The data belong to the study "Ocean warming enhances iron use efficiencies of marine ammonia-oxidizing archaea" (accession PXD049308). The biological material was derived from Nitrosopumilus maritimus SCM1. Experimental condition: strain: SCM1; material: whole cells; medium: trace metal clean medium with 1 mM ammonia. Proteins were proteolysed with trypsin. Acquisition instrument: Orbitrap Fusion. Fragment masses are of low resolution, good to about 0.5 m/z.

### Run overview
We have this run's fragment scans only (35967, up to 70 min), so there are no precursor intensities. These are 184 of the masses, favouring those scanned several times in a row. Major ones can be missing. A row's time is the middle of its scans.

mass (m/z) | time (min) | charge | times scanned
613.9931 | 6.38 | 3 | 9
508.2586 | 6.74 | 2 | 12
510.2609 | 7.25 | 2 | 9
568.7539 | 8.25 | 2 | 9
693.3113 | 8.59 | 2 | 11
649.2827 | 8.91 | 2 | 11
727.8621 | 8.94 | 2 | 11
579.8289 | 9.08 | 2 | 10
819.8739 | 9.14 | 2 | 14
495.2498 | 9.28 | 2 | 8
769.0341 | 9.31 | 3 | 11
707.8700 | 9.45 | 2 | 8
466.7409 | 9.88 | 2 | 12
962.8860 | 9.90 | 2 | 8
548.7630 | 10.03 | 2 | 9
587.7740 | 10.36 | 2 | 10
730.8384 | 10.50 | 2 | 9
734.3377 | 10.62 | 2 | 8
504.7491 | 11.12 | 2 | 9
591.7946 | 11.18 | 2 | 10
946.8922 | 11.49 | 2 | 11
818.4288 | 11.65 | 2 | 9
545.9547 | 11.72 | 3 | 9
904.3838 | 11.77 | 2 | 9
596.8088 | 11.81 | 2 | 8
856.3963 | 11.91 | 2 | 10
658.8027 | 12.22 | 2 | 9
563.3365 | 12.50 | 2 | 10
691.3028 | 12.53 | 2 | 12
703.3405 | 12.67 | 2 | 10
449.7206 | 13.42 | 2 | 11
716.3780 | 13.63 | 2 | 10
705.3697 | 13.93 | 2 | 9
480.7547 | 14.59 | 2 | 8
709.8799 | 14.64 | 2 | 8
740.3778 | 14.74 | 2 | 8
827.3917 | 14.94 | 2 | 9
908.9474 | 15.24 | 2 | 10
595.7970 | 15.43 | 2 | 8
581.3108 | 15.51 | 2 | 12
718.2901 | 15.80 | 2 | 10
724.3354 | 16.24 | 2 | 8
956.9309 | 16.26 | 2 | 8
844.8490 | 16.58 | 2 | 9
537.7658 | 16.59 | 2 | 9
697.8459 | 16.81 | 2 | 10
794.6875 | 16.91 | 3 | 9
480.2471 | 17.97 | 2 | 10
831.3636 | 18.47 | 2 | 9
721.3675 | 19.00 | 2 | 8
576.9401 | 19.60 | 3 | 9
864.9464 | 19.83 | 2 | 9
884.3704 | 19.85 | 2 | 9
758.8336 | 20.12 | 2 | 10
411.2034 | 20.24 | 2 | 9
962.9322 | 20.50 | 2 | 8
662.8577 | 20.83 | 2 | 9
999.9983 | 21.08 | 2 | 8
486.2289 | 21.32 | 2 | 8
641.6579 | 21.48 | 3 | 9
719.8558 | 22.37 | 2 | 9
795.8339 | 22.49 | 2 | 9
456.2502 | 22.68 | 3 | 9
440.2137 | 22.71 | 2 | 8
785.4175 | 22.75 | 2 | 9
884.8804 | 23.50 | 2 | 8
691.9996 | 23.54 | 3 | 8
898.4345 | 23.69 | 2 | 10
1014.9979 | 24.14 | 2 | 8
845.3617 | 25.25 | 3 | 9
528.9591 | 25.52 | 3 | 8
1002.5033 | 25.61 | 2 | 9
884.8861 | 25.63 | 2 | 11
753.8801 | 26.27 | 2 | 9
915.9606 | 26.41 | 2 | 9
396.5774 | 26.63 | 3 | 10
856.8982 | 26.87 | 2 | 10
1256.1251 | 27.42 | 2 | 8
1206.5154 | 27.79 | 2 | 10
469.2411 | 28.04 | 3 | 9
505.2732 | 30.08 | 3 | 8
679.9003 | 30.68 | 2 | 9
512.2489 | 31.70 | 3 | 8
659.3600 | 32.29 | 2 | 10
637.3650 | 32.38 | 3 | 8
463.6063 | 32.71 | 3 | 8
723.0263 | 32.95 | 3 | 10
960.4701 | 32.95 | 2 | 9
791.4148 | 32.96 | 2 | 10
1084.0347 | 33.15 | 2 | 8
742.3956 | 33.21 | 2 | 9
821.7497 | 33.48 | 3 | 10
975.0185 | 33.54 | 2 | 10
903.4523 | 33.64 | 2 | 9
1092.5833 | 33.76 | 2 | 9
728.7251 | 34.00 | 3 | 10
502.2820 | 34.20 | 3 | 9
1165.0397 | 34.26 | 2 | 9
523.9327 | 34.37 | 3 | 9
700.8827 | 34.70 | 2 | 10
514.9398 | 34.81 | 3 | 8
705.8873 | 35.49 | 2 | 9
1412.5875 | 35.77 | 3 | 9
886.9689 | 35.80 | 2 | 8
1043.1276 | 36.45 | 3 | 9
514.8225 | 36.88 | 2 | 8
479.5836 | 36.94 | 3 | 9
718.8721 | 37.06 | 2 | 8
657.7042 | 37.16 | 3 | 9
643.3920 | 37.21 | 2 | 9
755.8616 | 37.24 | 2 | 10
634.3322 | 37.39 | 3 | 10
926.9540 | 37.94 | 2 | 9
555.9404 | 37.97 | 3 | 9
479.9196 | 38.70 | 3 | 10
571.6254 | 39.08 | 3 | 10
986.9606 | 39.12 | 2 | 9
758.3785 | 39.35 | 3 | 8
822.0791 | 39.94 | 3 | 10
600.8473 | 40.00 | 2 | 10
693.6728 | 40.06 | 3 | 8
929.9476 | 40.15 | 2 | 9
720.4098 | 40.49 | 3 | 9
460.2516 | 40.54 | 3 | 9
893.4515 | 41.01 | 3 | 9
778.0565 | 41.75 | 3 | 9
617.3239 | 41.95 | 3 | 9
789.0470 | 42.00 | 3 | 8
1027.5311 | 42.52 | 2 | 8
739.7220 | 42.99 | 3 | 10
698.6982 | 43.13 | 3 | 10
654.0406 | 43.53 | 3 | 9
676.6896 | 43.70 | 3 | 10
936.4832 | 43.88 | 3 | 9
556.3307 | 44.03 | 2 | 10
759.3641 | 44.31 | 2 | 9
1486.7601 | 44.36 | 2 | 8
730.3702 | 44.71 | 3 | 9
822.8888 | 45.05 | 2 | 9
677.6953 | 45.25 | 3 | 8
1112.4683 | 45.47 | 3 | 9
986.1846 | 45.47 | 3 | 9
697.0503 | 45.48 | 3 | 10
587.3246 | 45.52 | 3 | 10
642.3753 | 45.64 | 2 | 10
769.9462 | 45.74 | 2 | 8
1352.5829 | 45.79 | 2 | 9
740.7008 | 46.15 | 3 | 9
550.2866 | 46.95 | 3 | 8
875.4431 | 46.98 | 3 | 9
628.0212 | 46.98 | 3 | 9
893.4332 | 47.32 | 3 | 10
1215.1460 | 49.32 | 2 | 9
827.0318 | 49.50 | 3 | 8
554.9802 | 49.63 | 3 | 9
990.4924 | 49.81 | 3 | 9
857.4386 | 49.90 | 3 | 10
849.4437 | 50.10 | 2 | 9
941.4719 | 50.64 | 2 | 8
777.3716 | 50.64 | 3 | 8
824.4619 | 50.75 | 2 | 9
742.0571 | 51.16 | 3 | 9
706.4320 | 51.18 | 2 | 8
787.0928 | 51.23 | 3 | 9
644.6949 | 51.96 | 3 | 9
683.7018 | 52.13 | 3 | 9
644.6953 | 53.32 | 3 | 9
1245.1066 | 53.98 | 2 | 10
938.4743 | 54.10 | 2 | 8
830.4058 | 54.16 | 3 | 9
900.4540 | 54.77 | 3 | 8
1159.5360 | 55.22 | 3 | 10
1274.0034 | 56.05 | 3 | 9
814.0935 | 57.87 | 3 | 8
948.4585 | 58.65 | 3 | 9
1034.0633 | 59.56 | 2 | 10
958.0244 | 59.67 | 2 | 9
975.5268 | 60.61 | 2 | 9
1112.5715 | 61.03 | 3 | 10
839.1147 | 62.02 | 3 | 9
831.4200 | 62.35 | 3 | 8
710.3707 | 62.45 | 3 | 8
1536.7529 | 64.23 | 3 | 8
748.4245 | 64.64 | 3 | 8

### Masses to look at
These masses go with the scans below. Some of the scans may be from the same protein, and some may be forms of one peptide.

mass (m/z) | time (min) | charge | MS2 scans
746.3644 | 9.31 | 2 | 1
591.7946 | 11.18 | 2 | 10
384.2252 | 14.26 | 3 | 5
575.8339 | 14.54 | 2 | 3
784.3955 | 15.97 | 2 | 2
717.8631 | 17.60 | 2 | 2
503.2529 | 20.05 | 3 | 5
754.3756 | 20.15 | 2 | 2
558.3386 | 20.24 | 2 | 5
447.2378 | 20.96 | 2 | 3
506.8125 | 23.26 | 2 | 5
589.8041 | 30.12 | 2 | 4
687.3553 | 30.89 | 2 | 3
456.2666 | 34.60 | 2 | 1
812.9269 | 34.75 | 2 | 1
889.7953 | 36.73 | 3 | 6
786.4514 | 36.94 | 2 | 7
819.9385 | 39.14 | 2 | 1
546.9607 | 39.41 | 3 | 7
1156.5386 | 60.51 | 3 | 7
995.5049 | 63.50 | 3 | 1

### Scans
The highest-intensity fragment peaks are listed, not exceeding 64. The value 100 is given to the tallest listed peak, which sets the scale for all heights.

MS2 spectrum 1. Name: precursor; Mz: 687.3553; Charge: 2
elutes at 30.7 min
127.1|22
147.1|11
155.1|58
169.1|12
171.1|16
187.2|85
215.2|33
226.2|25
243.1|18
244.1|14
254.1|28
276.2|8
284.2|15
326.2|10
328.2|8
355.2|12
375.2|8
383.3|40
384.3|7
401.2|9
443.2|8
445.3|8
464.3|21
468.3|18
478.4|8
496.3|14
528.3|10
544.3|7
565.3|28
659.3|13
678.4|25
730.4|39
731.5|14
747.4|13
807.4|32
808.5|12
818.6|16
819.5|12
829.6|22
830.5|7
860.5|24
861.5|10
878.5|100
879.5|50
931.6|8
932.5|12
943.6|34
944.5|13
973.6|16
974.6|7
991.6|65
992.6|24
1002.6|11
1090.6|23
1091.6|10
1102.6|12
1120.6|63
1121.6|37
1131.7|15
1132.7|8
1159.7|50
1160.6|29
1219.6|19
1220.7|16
First choice: GPVEIAEITGMEK [0.99]
Peak annotations: a2 (127.1) | y1 (147.1) | b2 (155.1) | a3 (226.2) | b3 (254.1) | y2 (276.2) | a4 (355.2) | b4 (383.3) | b4+i (384.3) | y4 (464.3) | a5 (468.3) | b5-H2O (478.4) | b5 (496.3) | y5 (565.3) | y7 (807.4) | y7+i (808.5) | y8-H2O (860.5) | y8 (878.5) | y8+i (879.5) | y9-H2O (973.6) | y9 (991.6) | y9+i (992.6) | y10-H2O (1102.6) | y10 (1120.6) | y10+i (1121.6) | y11 (1219.6) | y11+i (1220.7)

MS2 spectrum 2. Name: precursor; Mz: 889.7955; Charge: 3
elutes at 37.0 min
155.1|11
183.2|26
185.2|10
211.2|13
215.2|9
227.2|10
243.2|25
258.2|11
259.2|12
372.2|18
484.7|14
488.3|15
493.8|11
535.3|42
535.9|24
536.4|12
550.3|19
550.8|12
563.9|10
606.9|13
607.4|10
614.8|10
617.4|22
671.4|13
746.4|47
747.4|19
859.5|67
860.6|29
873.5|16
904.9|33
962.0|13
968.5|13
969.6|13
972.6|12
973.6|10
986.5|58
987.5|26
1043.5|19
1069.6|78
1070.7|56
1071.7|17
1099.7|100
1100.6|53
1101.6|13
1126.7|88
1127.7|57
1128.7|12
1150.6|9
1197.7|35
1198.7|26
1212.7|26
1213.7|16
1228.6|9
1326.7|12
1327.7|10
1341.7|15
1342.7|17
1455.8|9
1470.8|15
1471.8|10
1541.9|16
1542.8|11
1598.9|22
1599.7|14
First choice: AYNSAHQTLILEEAGPIIEENNIK [0.99]
Peak annotations: y4 (488.3) | b9²⁺ (493.8) | y9²⁺ (535.3) | b10²⁺ (550.3) | y10²⁺ (563.9) | b11²⁺ (606.9) | y5 (617.4) | b12²⁺ (671.4) | y6 (746.4) | y6+i (747.4) | y7 (859.5) | y7+i (860.6) | b8 (873.5) | b17²⁺ (904.9) | b18²⁺ (962.0) | b9-H2O (968.5) | b9-NH3 (969.6) | y8 (972.6) | b9 (986.5) | b9+i (987.5) | y9 (1069.6) | y9+i (1070.7) | b10 (1099.7) | b10+i (1100.6) | y10 (1126.7) | y10+i (1127.7) | y11 (1197.7) | y11+i (1198.7) | b11 (1212.7) | b11+i (1213.7) | y12 (1326.7) | y12+i (1327.7) | b12 (1341.7) | y13 (1455.8) | b13 (1470.8) | b13+i (1471.8) | b14 (1541.9) | b14+i (1542.8) | b15 (1598.9) | b15+i (1599.7)

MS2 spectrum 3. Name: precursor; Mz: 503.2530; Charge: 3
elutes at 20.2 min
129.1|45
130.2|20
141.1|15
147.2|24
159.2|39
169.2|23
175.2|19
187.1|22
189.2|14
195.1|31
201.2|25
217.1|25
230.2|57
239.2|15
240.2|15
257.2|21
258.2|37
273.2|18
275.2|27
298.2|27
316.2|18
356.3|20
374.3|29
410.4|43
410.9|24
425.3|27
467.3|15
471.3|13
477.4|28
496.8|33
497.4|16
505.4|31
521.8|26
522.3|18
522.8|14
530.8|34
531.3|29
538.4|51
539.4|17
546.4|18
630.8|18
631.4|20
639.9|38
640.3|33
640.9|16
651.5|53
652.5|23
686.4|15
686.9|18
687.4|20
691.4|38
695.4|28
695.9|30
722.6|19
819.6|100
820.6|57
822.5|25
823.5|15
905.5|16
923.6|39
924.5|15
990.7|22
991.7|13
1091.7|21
First choice: TQFAHTMSVMVQK [0.99]
Peak annotations: y1-H2O (129.1) | y1 (147.2) | b2 (230.2) | y2-H2O (257.2) | y2 (275.2) | y3-H2O (356.3) | y3 (374.3) | parent-H2O³⁺ (497.4) | y4 (505.4) | y9-H2O²⁺ (521.8) | y9²⁺ (530.8) | y11²⁺ (639.9) | b6 (686.4) | y6 (691.4) | y7 (822.5) | y7+i (823.5) | y8-H2O (905.5) | y8 (923.6) | y8+i (924.5)

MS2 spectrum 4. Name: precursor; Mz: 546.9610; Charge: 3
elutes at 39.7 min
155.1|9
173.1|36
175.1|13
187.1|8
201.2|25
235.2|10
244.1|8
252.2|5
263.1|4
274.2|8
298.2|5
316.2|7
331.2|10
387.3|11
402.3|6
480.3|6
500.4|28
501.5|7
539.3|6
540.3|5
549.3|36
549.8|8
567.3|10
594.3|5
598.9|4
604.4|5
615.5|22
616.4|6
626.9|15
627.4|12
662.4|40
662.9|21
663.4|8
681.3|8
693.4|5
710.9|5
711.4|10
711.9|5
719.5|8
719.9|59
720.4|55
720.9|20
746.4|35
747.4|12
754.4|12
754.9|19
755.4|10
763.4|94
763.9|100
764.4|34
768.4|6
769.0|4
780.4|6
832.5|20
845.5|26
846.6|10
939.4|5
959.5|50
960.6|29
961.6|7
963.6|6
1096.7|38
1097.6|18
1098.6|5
First choice: LSDAGVHNVMDLIVR [0.99]
Peak annotations: a2 (173.1) | y1 (175.1) | b2 (201.2) | y2 (274.2) | b3-H2O (298.2) | b3 (316.2) | y3 (387.3) | y4 (500.4) | y4+i (501.5) | y9²⁺ (549.3) | y5 (615.5) | y5+i (616.4) | y11²⁺ or b12²⁺ (626.9) | y12²⁺ (662.4) | y13-H2O²⁺ (710.9) | y13²⁺ (719.9) | y6 (746.4) | y6+i (747.4) | y14-H2O²⁺ (754.4) | y14²⁺ (763.4) | y7 (845.5) | y7+i (846.6) | y8 (959.5) | y8+i (960.6) | y9 (1096.7) | y9+i (1097.6)

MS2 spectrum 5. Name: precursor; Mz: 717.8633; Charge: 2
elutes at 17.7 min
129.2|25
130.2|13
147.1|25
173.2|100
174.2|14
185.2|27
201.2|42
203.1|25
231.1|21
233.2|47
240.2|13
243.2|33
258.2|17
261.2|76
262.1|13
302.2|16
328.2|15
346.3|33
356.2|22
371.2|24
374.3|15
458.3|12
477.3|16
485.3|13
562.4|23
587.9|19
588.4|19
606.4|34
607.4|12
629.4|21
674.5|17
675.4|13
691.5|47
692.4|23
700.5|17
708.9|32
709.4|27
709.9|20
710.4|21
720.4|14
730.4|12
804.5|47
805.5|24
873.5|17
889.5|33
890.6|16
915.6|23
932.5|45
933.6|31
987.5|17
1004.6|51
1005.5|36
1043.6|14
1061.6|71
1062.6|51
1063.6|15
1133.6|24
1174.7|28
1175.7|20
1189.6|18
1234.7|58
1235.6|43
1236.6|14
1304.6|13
First choice: EMIEQIETDAKK [0.99]
Peak annotations: y1-H2O (129.2) | y1 (147.1) | a2 (233.2) | b2-H2O (243.2) | y2-NH3 (258.2) | b2 (261.2) | y3-H2O (328.2) | y3 or a3 (346.3) | b3-H2O (356.2) | b3 (374.3) | b4-H2O (485.3) | y5 (562.4) | y10²⁺ (587.9) | y6 (691.5) | y6+i (692.4) | parent-H2O²⁺ (708.9) | y7 (804.5) | y7+i (805.5) | b7 (873.5) | y8-NH3 (915.6) | y8 (932.5) | y8+i (933.6) | y9-H2O (1043.6) | y9 (1061.6) | y9+i (1062.6) | y10 (1174.7) | y10+i (1175.7)

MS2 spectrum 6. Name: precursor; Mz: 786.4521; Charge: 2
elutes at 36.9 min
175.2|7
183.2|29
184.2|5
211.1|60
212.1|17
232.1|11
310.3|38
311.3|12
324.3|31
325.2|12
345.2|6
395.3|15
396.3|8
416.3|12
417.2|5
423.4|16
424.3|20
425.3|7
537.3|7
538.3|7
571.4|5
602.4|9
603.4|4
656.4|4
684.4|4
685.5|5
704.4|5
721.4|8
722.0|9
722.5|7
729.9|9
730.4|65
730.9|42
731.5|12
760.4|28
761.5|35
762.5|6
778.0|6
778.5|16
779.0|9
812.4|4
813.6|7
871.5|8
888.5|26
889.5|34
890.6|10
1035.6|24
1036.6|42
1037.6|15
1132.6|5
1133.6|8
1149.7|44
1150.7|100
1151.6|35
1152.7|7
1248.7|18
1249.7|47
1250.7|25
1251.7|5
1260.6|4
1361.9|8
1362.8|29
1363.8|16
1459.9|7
First choice: IPLVNFQGTSVALGR [0.99]
Peak annotations: y1 (175.2) | a2 (183.2) | b2 (211.1) | y2 (232.1) | b3 (324.3) | y3 (345.2) | a4 (395.3) | y4 (416.3) | b4 (423.4) | b5 (537.3) | y6 (602.4) | y6+i (603.4) | a6 (656.4) | b6 (684.4) | y7-H2O (685.5) | y14²⁺ (729.9) | y8 (760.4) | b7 (812.4) | y9-NH3 (871.5) | y9 (888.5) | y10 (1035.6) | y11-NH3 (1132.6) | y11 (1149.7) | y12 (1248.7) | y13 (1361.9)

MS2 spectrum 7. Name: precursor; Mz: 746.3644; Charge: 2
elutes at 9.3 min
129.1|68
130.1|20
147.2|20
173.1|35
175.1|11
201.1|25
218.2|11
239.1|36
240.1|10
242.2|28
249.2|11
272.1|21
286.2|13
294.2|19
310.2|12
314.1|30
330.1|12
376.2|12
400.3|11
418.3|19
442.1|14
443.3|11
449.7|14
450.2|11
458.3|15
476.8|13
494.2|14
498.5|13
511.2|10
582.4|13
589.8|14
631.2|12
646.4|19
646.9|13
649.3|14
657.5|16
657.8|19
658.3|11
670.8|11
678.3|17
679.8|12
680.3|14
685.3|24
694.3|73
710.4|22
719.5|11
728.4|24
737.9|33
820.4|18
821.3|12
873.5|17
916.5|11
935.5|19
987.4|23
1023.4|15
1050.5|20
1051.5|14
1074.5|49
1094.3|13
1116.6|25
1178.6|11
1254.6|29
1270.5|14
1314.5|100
First choice: SILKDTEAEEKND [0.99]
Peak annotations: a2 (173.1) | b2 (201.1) | a3 (286.2) | b3 (314.1) | y3 (376.2) | b4 (442.1) | y10²⁺ (589.8) | y11²⁺ (646.4) | y8 (935.5) | b9 (987.4) | y9 (1050.5) | y9+i (1051.5) | b10 (1116.6) | y10 (1178.6)

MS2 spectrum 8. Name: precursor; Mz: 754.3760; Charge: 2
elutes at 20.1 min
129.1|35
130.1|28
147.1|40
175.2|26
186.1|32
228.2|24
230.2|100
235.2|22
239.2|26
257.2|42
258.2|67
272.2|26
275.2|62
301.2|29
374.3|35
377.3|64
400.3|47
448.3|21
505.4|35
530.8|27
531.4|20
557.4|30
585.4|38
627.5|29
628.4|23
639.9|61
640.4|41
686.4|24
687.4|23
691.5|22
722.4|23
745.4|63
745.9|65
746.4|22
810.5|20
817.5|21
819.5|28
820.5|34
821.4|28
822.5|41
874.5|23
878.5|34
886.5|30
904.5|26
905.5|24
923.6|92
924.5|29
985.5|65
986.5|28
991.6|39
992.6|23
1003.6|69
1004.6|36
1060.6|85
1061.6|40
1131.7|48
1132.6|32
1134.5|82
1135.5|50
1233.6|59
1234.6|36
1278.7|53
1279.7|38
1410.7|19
Same neutral mass as scan 3, in a different charge state and at about the same time. Recurring here: that scan's y2, y3, y4, y6, y7, y8, y9²⁺ and y11²⁺.
First choice: TQFAHTMSVMVQK [0.99]
Peak annotations: y1-H2O (129.1) | y1 (147.1) | b2 (230.2) | y2-H2O (257.2) | y2 (275.2) | y3 (374.3) | b3 (377.3) | b4 (448.3) | y4 (505.4) | y9²⁺ (530.8) | a5 or y10-H2O²⁺ (557.4) | b5 (585.4) | y11²⁺ (639.9) | b6 (686.4) | y6 (691.5) | parent-H2O²⁺ (745.4) | b7 (817.5) | y7 (822.5) | b8-H2O (886.5) | b8 (904.5) | y8 (923.6) | y8+i (924.5) | b9-H2O (985.5) | b9 (1003.6) | b9+i (1004.6) | y9 (1060.6) | y9+i (1061.6) | y10 (1131.7) | y10+i (1132.6) | b10 (1134.5) | b10+i (1135.5) | b11 (1233.6) | b11+i (1234.6) | y11 (1278.7) | y11+i (1279.7)

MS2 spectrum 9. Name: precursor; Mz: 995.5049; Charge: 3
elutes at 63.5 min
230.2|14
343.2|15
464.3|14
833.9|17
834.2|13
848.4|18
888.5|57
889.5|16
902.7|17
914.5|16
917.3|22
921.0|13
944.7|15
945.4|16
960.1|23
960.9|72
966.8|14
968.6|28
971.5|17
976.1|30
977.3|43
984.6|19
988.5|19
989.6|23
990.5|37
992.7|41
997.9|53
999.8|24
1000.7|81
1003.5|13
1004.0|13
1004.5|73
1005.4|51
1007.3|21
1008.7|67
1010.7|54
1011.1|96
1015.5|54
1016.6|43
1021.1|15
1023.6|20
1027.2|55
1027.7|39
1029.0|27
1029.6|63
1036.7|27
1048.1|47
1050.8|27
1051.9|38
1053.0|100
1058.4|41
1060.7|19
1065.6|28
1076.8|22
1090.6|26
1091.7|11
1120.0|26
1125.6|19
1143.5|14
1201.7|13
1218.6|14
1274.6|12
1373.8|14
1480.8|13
First choice: TQLFNELDSLLVETYQTTPTLIDDSK [0.90]
Peak annotations: b2 (230.2) | b3 (343.2) | y4 (464.3) | y8 (888.5) | y8+i (889.5) | y17-H2O²⁺ (960.1) | y9-H2O (971.5) | y10 (1090.6) | y10+i (1091.7) | b10-H2O (1143.5) | y11-NH3 (1201.7) | y11 (1218.6) | b11 (1274.6) | b12 (1373.8)

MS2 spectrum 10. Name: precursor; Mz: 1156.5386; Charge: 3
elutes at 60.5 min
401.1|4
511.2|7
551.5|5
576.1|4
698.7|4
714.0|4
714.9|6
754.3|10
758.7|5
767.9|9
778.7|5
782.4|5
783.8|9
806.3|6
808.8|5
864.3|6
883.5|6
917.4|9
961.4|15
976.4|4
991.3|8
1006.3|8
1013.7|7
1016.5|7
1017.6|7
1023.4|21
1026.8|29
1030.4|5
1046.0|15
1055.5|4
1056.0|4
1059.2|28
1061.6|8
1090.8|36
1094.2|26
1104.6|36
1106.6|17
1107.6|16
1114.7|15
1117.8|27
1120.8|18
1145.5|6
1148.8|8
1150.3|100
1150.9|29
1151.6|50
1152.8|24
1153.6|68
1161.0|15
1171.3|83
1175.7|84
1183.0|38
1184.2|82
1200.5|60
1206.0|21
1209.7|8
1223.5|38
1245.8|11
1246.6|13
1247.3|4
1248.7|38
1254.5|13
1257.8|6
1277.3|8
First choice: ITTGTNC[+57.0215]LDTLFDGGLETQALTEVYGEFGC[+57.0215]GK [0.60]
Peak annotations: y7 (754.3) | y8 (917.4) | b9 (976.4) | y9 (1016.5) | b20-H2O²⁺ (1046.0) | y10 (1145.5) | parent-H2O³⁺ (1150.9) | y11 or y23²⁺ (1246.6)

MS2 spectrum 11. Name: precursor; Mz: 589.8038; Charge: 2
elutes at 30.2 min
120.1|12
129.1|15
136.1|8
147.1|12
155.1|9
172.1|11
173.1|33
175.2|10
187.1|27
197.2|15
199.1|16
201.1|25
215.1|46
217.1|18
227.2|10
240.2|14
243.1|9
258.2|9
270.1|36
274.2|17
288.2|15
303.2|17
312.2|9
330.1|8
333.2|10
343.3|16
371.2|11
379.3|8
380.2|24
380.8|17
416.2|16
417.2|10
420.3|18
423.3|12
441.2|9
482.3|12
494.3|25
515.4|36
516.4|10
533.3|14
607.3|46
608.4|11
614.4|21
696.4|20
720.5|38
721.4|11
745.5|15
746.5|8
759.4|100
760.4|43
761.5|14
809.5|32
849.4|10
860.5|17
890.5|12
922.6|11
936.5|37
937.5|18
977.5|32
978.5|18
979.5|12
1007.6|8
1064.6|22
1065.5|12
First choice: ELSEIIDMTK [0.98]
Peak annotations: y1-H2O (129.1) | y1 (147.1) | a2 (215.1) | b2 (243.1) | b3-H2O (312.2) | b3 (330.1) | y3 (379.3) | b4-H2O (441.2) | y4 (494.3) | y5 (607.3) | y5+i (608.4) | y6 (720.5) | y6+i (721.4) | y7 (849.4) | y8 (936.5) | y8+i (937.5)

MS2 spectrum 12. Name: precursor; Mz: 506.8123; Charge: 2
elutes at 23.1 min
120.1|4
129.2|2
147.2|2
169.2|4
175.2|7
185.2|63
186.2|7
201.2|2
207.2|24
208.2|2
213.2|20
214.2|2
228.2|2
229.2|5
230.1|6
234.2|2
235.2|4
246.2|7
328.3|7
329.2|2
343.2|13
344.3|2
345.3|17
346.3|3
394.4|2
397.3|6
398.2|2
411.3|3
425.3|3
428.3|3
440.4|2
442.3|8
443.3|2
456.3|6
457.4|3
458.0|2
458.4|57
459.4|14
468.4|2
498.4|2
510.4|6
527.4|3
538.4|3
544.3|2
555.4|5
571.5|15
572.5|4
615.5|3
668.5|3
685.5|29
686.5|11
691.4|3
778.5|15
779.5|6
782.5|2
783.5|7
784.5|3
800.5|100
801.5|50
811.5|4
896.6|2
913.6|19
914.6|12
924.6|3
First choice: VLDNIIVAR [0.99]
Peak annotations: y1 (175.2) | a2 (185.2) | b2 (213.2) | y2-H2O (228.2) | y2-NH3 (229.2) | y2 (246.2) | y6²⁺ (343.2) | y3 (345.3) | b4-NH3 (425.3) | y4-H2O (440.4) | b4 (442.3) | b4+i (443.3) | y4 (458.4) | y4+i (459.4) | a5 (527.4) | b5-NH3 (538.4) | b5 (555.4) | y5 (571.5) | y5+i (572.5) | y6 (685.5) | y6+i (686.5) | y7-H2O (782.5) | y7-NH3 (783.5) | y7-NH3+i (784.5) | y7 (800.5) | y7+i (801.5) | y8-NH3 (896.6) | y8 (913.6) | y8+i (914.6)

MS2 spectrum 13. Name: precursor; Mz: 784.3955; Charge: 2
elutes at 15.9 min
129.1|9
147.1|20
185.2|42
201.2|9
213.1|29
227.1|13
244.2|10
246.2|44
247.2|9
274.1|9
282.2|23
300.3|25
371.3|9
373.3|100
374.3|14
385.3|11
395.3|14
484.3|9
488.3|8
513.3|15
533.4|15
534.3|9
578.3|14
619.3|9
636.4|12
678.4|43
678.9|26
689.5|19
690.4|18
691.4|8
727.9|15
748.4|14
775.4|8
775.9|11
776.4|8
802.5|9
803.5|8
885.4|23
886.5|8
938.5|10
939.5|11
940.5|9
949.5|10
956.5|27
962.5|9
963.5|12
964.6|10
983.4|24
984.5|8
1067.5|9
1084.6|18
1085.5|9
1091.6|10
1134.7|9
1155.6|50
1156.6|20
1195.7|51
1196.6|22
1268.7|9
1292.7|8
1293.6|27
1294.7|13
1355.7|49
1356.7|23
First choice: IVSIAQAHEMDPEK [0.99]
Peak annotations: y1-H2O (129.1) | y1 (147.1) | a2 (185.2) | b2 (213.1) | b3-H2O (282.2) | b3 (300.3) | y3 (373.3) | y3+i (374.3) | a4 (385.3) | b4-H2O (395.3) | b5 (484.3) | y4 (488.3) | y10²⁺ (578.3) | y5 (619.3) | y12²⁺ (678.4) | y13²⁺ (727.9) | y6 (748.4) | parent-H2O²⁺ (775.4) | b8-H2O (802.5) | y7 (885.4) | y7+i (886.5) | y8-H2O (938.5) | y8-NH3 (939.5) | b9 (949.5) | y8 (956.5) | y9-NH3 (1067.5) | y9 (1084.6) | y9+i (1085.5) | y10 (1155.6) | y10+i (1156.6) | b11 (1195.7) | b11+i (1196.6) | y11 (1268.7) | b12 (1292.7) | y12 (1355.7) | y12+i (1356.7)

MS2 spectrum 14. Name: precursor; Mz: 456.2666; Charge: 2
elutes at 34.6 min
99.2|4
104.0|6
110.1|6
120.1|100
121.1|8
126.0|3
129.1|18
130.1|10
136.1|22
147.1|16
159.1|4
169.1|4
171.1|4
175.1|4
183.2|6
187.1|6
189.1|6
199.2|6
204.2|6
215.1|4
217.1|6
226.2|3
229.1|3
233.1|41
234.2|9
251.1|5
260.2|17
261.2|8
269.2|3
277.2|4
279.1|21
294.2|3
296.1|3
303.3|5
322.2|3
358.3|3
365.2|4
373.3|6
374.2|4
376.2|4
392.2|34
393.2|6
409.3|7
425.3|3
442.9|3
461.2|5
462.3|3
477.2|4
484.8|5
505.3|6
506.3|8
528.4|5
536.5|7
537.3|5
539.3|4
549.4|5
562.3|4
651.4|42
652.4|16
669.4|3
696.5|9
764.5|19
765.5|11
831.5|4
First choice: FLDYLIK [0.99]
Peak annotations: y1-H2O (129.1) | imm(Y) (136.1) | y1 (147.1) | a2 (233.1) | y2 (260.2) | b2 (261.2) | b3-H2O (358.3) | y3 (373.3) | b3 (376.2) | y4 (536.5) | b4 (539.3) | y5 (651.4) | b5 (652.4) | y6 (764.5)

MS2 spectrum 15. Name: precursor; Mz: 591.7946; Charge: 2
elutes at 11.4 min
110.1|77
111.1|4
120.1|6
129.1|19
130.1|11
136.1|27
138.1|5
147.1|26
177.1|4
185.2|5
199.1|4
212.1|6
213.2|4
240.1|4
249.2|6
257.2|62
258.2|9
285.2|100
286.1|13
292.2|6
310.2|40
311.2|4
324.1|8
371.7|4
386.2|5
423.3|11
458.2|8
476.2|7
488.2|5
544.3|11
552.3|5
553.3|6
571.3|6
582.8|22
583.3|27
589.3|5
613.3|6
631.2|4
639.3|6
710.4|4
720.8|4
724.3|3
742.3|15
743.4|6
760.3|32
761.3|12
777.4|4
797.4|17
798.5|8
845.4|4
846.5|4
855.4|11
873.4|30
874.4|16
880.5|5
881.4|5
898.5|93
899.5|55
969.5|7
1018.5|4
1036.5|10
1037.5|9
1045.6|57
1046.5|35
First choice: HFTSASEIYK [0.99]
Peak annotations: imm(F) (120.1) | y1-H2O (129.1) | imm(Y) (136.1) | y1 (147.1) | a2 (257.2) | b2 (285.2) | y2-H2O (292.2) | y2 (310.2) | b3 (386.2) | y3 (423.3) | b5 (544.3) | y4 (552.3) | parent-H2O²⁺ (582.8) | b6-H2O (613.3) | b6 (631.2) | y5 (639.3) | y6 (710.4) | b7-H2O (742.3) | b7-H2O+i (743.4) | b7 (760.3) | b7+i (761.3) | y7 (797.4) | y7+i (798.5) | b8-H2O (855.4) | b8 (873.4) | b8+i (874.4) | y8-H2O (880.5) | y8-NH3 (881.4) | y8 (898.5) | y8+i (899.5) | b9-H2O (1018.5) | b9 (1036.5) | y9 (1045.6) | y9+i (1046.5)

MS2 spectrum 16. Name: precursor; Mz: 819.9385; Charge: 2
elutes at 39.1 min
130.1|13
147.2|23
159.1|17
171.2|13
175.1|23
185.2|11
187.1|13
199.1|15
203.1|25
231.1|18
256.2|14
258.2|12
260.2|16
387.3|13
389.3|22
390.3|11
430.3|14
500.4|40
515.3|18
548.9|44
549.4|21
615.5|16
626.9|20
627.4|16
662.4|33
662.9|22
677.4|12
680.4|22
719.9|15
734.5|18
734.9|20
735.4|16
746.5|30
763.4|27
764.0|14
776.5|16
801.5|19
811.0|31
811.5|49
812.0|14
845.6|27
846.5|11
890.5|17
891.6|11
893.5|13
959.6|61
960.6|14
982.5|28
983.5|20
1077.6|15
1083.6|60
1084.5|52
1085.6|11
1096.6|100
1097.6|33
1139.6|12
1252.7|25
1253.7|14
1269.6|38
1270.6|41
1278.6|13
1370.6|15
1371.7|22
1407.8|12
The same neutral mass as scan 4, at another charge. The peaks in common include scan 4's y5, y6, y7, y8, y9, y9²⁺, y13²⁺ and y14²⁺.
First choice: LSDAGVHNVMDLIVR [0.99]
Peak annotations: y1 (175.1) | y2-H2O (256.2) | y3 or b4 (387.3) | y4 (500.4) | a6 (515.3) | y9²⁺ (548.9) | y5 (615.5) | y11²⁺ or b12²⁺ (626.9) | b7-H2O or y12²⁺ (662.4) | b7 (680.4) | y13²⁺ (719.9) | y6 (746.5) | y14²⁺ (763.4) | b8-H2O (776.5) | parent-H2O²⁺ (811.0) | y7 (845.6) | y7+i (846.5) | b9 (893.5) | y8 (959.6) | y8+i (960.6) | y9 (1096.6) | y9+i (1097.6) | b11 (1139.6) | y11 (1252.7) | y11+i (1253.7)

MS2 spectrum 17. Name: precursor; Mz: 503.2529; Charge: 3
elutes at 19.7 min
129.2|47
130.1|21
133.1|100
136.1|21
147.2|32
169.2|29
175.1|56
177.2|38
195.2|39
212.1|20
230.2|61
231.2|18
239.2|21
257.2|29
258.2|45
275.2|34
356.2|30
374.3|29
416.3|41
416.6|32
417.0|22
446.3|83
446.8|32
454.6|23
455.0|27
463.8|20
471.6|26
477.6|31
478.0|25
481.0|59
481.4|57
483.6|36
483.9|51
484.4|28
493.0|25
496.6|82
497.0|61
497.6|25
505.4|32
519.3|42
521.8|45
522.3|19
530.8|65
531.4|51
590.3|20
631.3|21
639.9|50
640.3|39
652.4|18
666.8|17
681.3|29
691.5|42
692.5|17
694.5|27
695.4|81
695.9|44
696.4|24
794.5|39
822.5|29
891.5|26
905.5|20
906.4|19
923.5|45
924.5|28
Same precursor as scan 3 and at about the same time. Recurring here: that scan's y2, y3, y4, y6, y7, y8, y9²⁺ and y11²⁺.
First choice: TQFAHTMSVMVQK [0.99]
Peak annotations: y1-H2O (129.2) | y1 (147.2) | b2-H2O (212.1) | b2 (230.2) | y2-H2O (257.2) | y2 (275.2) | y3-H2O (356.2) | y3 (374.3) | y4 (505.4) | y9²⁺ (530.8) | y11²⁺ (639.9) | b12²⁺ (681.3) | y6 (691.5) | y6+i (692.5) | y7 (822.5) | y8 (923.5) | y8+i (924.5)

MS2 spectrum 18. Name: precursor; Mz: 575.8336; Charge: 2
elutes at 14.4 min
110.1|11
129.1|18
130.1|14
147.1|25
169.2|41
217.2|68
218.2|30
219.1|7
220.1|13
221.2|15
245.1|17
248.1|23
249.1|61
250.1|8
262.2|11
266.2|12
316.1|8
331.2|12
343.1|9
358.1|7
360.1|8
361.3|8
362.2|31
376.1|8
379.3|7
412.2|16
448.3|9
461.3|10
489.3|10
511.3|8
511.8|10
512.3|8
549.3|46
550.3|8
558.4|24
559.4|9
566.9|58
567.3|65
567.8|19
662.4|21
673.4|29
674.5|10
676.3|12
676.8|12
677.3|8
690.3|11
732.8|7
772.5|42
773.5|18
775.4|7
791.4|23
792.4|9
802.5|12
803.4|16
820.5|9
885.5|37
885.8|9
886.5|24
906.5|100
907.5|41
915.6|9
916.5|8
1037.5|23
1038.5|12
First choice: QHLVDGGLIAK [0.99]
Peak annotations: imm(H) (110.1) | y1-H2O (129.1) | y1 (147.1) | y2 (218.2) | b2-H2O (248.1) | b2-NH3 (249.1) | b2 (266.2) | y3 (331.2) | b3-NH3 (362.2) | b3 (379.3) | b4-NH3 (461.3) | y10²⁺ (511.8) | y6 (558.4) | y6+i (559.4) | parent-H2O²⁺ (567.3) | y7 (673.4) | y7+i (674.5) | b7-NH3 (690.3) | y8 (772.5) | y8+i (773.5) | b8-H2O (802.5) | b8-NH3 (803.4) | b8 (820.5) | y9 (885.5) | b9-H2O (915.6)

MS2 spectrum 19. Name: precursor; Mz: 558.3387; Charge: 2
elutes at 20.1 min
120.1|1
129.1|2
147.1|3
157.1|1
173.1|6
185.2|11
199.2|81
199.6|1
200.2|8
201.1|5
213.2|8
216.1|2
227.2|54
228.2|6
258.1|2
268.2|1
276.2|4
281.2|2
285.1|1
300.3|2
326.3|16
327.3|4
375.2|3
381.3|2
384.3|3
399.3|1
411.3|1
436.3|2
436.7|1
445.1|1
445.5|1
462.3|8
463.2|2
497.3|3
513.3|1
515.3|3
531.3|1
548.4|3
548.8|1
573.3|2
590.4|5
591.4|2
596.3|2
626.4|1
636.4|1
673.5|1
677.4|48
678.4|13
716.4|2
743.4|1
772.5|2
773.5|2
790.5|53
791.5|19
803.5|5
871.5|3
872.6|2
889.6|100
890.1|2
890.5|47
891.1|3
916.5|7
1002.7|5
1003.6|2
First choice: LIVLSQSVEK [0.99]
Peak annotations: y1-H2O (129.1) | y1 (147.1) | a2 (199.2) | b2 (227.2) | y2 (276.2) | b3 (326.3) | y3 (375.2) | y4 (462.3) | y4+i (463.2) | y5 (590.4) | y5+i (591.4) | y6 (677.4) | y6+i (678.4) | y7 (790.5) | y7+i (791.5) | y8-H2O (871.5) | y8 (889.6) | y9 (1002.7) | y9+i (1003.6)

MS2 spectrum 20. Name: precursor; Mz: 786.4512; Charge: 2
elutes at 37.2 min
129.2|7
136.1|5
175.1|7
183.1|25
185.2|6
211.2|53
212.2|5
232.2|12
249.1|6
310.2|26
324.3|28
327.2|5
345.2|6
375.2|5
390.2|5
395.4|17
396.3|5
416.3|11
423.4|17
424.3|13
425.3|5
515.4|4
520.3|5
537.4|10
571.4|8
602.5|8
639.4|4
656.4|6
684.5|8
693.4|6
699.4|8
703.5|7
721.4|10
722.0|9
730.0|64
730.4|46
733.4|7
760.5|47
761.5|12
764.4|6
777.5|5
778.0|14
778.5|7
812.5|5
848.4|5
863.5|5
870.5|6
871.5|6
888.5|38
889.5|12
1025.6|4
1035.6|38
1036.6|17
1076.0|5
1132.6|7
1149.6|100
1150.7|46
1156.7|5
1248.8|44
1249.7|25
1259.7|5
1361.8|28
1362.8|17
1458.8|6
Same precursor as scan 6 and at about the same time. Recurring here: that scan's y6, y8, y9, y10, y11, y12, y13 and y14²⁺.
First choice: IPLVNFQGTSVALGR [0.99]
Peak annotations: y1 (175.1) | a2 (183.1) | b2 (211.2) | y2 (232.2) | b3 (324.3) | y3-H2O (327.2) | y3 (345.2) | a4 (395.4) | y4 (416.3) | b4 (423.4) | y5 (515.4) | b5-NH3 (520.3) | b5 (537.4) | y6 (602.5) | a6 (656.4) | b6 (684.5) | y7 (703.5) | y14²⁺ (730.0) | y8 (760.5) | y8+i (761.5) | parent-H2O²⁺ (777.5) | b7 (812.5) | y9-H2O (870.5) | y9 (888.5) | y9+i (889.5) | y10 (1035.6) | y10+i (1036.6) | y11-NH3 (1132.6) | y11 (1149.6) | y11+i (1150.7) | b11 (1156.7) | y12 (1248.8) | y12+i (1249.7) | y13 (1361.8) | y13+i (1362.8) | y14 (1458.8)

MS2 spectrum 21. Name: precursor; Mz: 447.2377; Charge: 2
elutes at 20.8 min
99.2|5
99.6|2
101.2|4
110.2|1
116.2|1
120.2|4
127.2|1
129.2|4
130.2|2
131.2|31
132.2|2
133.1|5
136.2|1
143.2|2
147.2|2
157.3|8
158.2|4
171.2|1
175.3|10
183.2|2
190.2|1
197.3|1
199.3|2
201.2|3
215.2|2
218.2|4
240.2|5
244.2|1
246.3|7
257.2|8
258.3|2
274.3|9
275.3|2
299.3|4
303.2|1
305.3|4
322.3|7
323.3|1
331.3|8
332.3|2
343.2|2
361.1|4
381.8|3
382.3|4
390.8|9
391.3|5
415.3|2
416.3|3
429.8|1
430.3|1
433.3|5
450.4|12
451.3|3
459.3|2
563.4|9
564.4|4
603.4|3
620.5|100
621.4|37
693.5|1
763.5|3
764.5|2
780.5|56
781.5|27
First choice: LC[+57.0215]GLQFR [0.99]
Peak annotations: imm(F) (120.2) | y1-H2O (157.3) | y1 (175.3) | a2 (246.3) | b2 (274.3) | y2-NH3 (305.3) | y2 (322.3) | b3 (331.3) | y6²⁺ (390.8) | a4 (416.3) | y3-NH3 (433.3) | y3 (450.4) | y3+i (451.3) | y4 (563.4) | y4+i (564.4) | y5-NH3 (603.4) | y5 (620.5) | y5+i (621.4) | y6-NH3 (763.5) | y6 (780.5) | y6+i (781.5)

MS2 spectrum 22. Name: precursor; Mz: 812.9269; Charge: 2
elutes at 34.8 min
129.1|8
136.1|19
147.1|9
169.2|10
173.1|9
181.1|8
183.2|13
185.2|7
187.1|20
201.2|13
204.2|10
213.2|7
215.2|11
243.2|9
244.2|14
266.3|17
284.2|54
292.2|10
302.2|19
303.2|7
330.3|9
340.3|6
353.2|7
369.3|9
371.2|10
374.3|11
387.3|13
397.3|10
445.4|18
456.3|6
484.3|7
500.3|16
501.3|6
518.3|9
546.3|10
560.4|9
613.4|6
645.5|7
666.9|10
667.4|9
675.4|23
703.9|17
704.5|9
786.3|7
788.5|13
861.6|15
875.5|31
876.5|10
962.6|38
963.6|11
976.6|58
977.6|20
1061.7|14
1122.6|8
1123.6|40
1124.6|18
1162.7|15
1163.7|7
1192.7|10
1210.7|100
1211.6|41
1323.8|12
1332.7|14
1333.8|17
First choice: ISTISFTSIDDANIK [0.99]
Peak annotations: y1-H2O (129.1) | y1 (147.1) | a2 (173.1) | b2-H2O (183.2) | b2 (201.2) | b3-H2O (284.2) | b3 (302.2) | y3 (374.3) | a4 (387.3) | b4-H2O (397.3) | y4 (445.4) | b5-H2O (484.3) | y5 (560.4) | y6 (675.4) | y7 (788.5) | y8 (875.5) | y8+i (876.5) | y9 (976.6) | y9+i (977.6) | y10 (1123.6) | y10+i (1124.6) | b11-H2O (1162.7) | b11-H2O+i (1163.7) | y11-H2O (1192.7) | y11 (1210.7) | y11+i (1211.6) | y12 (1323.8)

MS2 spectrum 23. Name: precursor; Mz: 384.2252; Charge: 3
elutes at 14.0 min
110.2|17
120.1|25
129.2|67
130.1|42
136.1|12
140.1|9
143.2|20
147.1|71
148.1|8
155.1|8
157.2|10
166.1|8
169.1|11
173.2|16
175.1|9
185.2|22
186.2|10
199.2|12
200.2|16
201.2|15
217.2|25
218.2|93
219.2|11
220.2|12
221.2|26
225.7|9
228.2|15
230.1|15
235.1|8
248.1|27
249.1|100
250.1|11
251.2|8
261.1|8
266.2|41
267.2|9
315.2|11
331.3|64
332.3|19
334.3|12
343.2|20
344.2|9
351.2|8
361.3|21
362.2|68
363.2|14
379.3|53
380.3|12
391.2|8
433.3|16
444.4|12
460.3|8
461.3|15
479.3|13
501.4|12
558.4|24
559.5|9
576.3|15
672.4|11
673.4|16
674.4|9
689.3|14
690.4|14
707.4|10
The same neutral mass as scan 18, at another charge and at about the same time. Recurring here: scan 18's b2, b3, y1, y2, y3, y6 and y7.
First choice: QHLVDGGLIAK [0.99]
Peak annotations: imm(H) (110.2) | y1-H2O (129.2) | y1 (147.1) | y2-H2O (200.2) | y2 (218.2) | b2-H2O (248.1) | b2-NH3 (249.1) | b2 (266.2) | y3 (331.3) | b3-H2O (361.3) | b3-NH3 (362.2) | b3-NH3+i (363.2) | b3 (379.3) | b3+i (380.3) | y4 (444.4) | b4-H2O (460.3) | b4-NH3 (461.3) | y5 (501.4) | y6 (558.4) | y6+i (559.5) | y7 (673.4) | y7+i (674.4) | b7 (707.4)

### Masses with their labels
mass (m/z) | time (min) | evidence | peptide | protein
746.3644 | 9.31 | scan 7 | SILKDTEAEEKND | Ribosomal protein L7Ae/L30e/S12e/Gadd45 (A9A464)
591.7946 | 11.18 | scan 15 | HFTSASEIYK | radA
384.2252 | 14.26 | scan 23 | QHLVDGGLIAK | radA
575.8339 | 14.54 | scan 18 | QHLVDGGLIAK | radA
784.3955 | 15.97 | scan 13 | IVSIAQAHEMDPEK | radA
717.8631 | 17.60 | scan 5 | EMIEQIETDAKK | Ribosomal protein L7Ae/L30e/S12e/Gadd45 (A9A464)
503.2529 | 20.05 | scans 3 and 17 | TQFAHTMSVMVQK | radA
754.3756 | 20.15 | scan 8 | TQFAHTMSVMVQK | radA
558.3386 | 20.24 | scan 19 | LIVLSQSVEK | Ribosomal protein L7Ae/L30e/S12e/Gadd45 (A9A464)
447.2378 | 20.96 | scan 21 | LC[+57.0215]GLQFR | Ribosomal protein L7Ae/L30e/S12e/Gadd45 (A9A464)
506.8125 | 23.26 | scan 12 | VLDNIIVAR | radA
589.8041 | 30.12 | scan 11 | ELSEIIDMTK | Uncharacterized protein (A9A1B0)
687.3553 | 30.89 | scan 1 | GPVEIAEITGMEK | radA
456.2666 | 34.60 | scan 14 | FLDYLIK | Transcriptional regulator (A9A4T9)
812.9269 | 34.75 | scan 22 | ISTISFTSIDDANIK | Ribosomal protein L7Ae/L30e/S12e/Gadd45 (A9A464)
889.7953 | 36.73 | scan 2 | AYNSAHQTLILEEAGPIIEENNIK | radA
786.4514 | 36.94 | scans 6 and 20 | IPLVNFQGTSVALGR | Ribosomal protein L7Ae/L30e/S12e/Gadd45 (A9A464)
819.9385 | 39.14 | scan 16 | LSDAGVHNVMDLIVR | radA
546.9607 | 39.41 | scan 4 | LSDAGVHNVMDLIVR | radA
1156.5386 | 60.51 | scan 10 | ITTGTNC[+57.0215]LDTLFDGGLETQALTEVYGEFGC[+57.0215]GK (uncertain) | radA, if the peptide is right
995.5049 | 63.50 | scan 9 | TQLFNELDSLLVETYQTTPTLIDDSK | Uncharacterized protein (A9A1B0)

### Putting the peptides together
- Scans 1, 2, 3, 4, 8, 12, 13, 15, 16, 17, 18 and 23: 8 peptides of DNA repair and recombination protein RadA (radA, A9A3M0). These scans cover residues 21-48, 60-80, 120-132 and 157-203 of its 388 residues. Scan 10 may belong here too.
- Scans 5, 6, 7, 19, 20, 21 and 22: 6 peptides of Ribosomal protein L7Ae/L30e/S12e/Gadd45 (Nmar_0352, A9A464). These scans cover residues 34-55 and 58-107 of its 107 residues.
- Scans 9 and 11: 2 peptides of Uncharacterized protein (Nmar_0849, A9A1B0). These scans cover residues 128-137 and 202-227 of its 278 residues.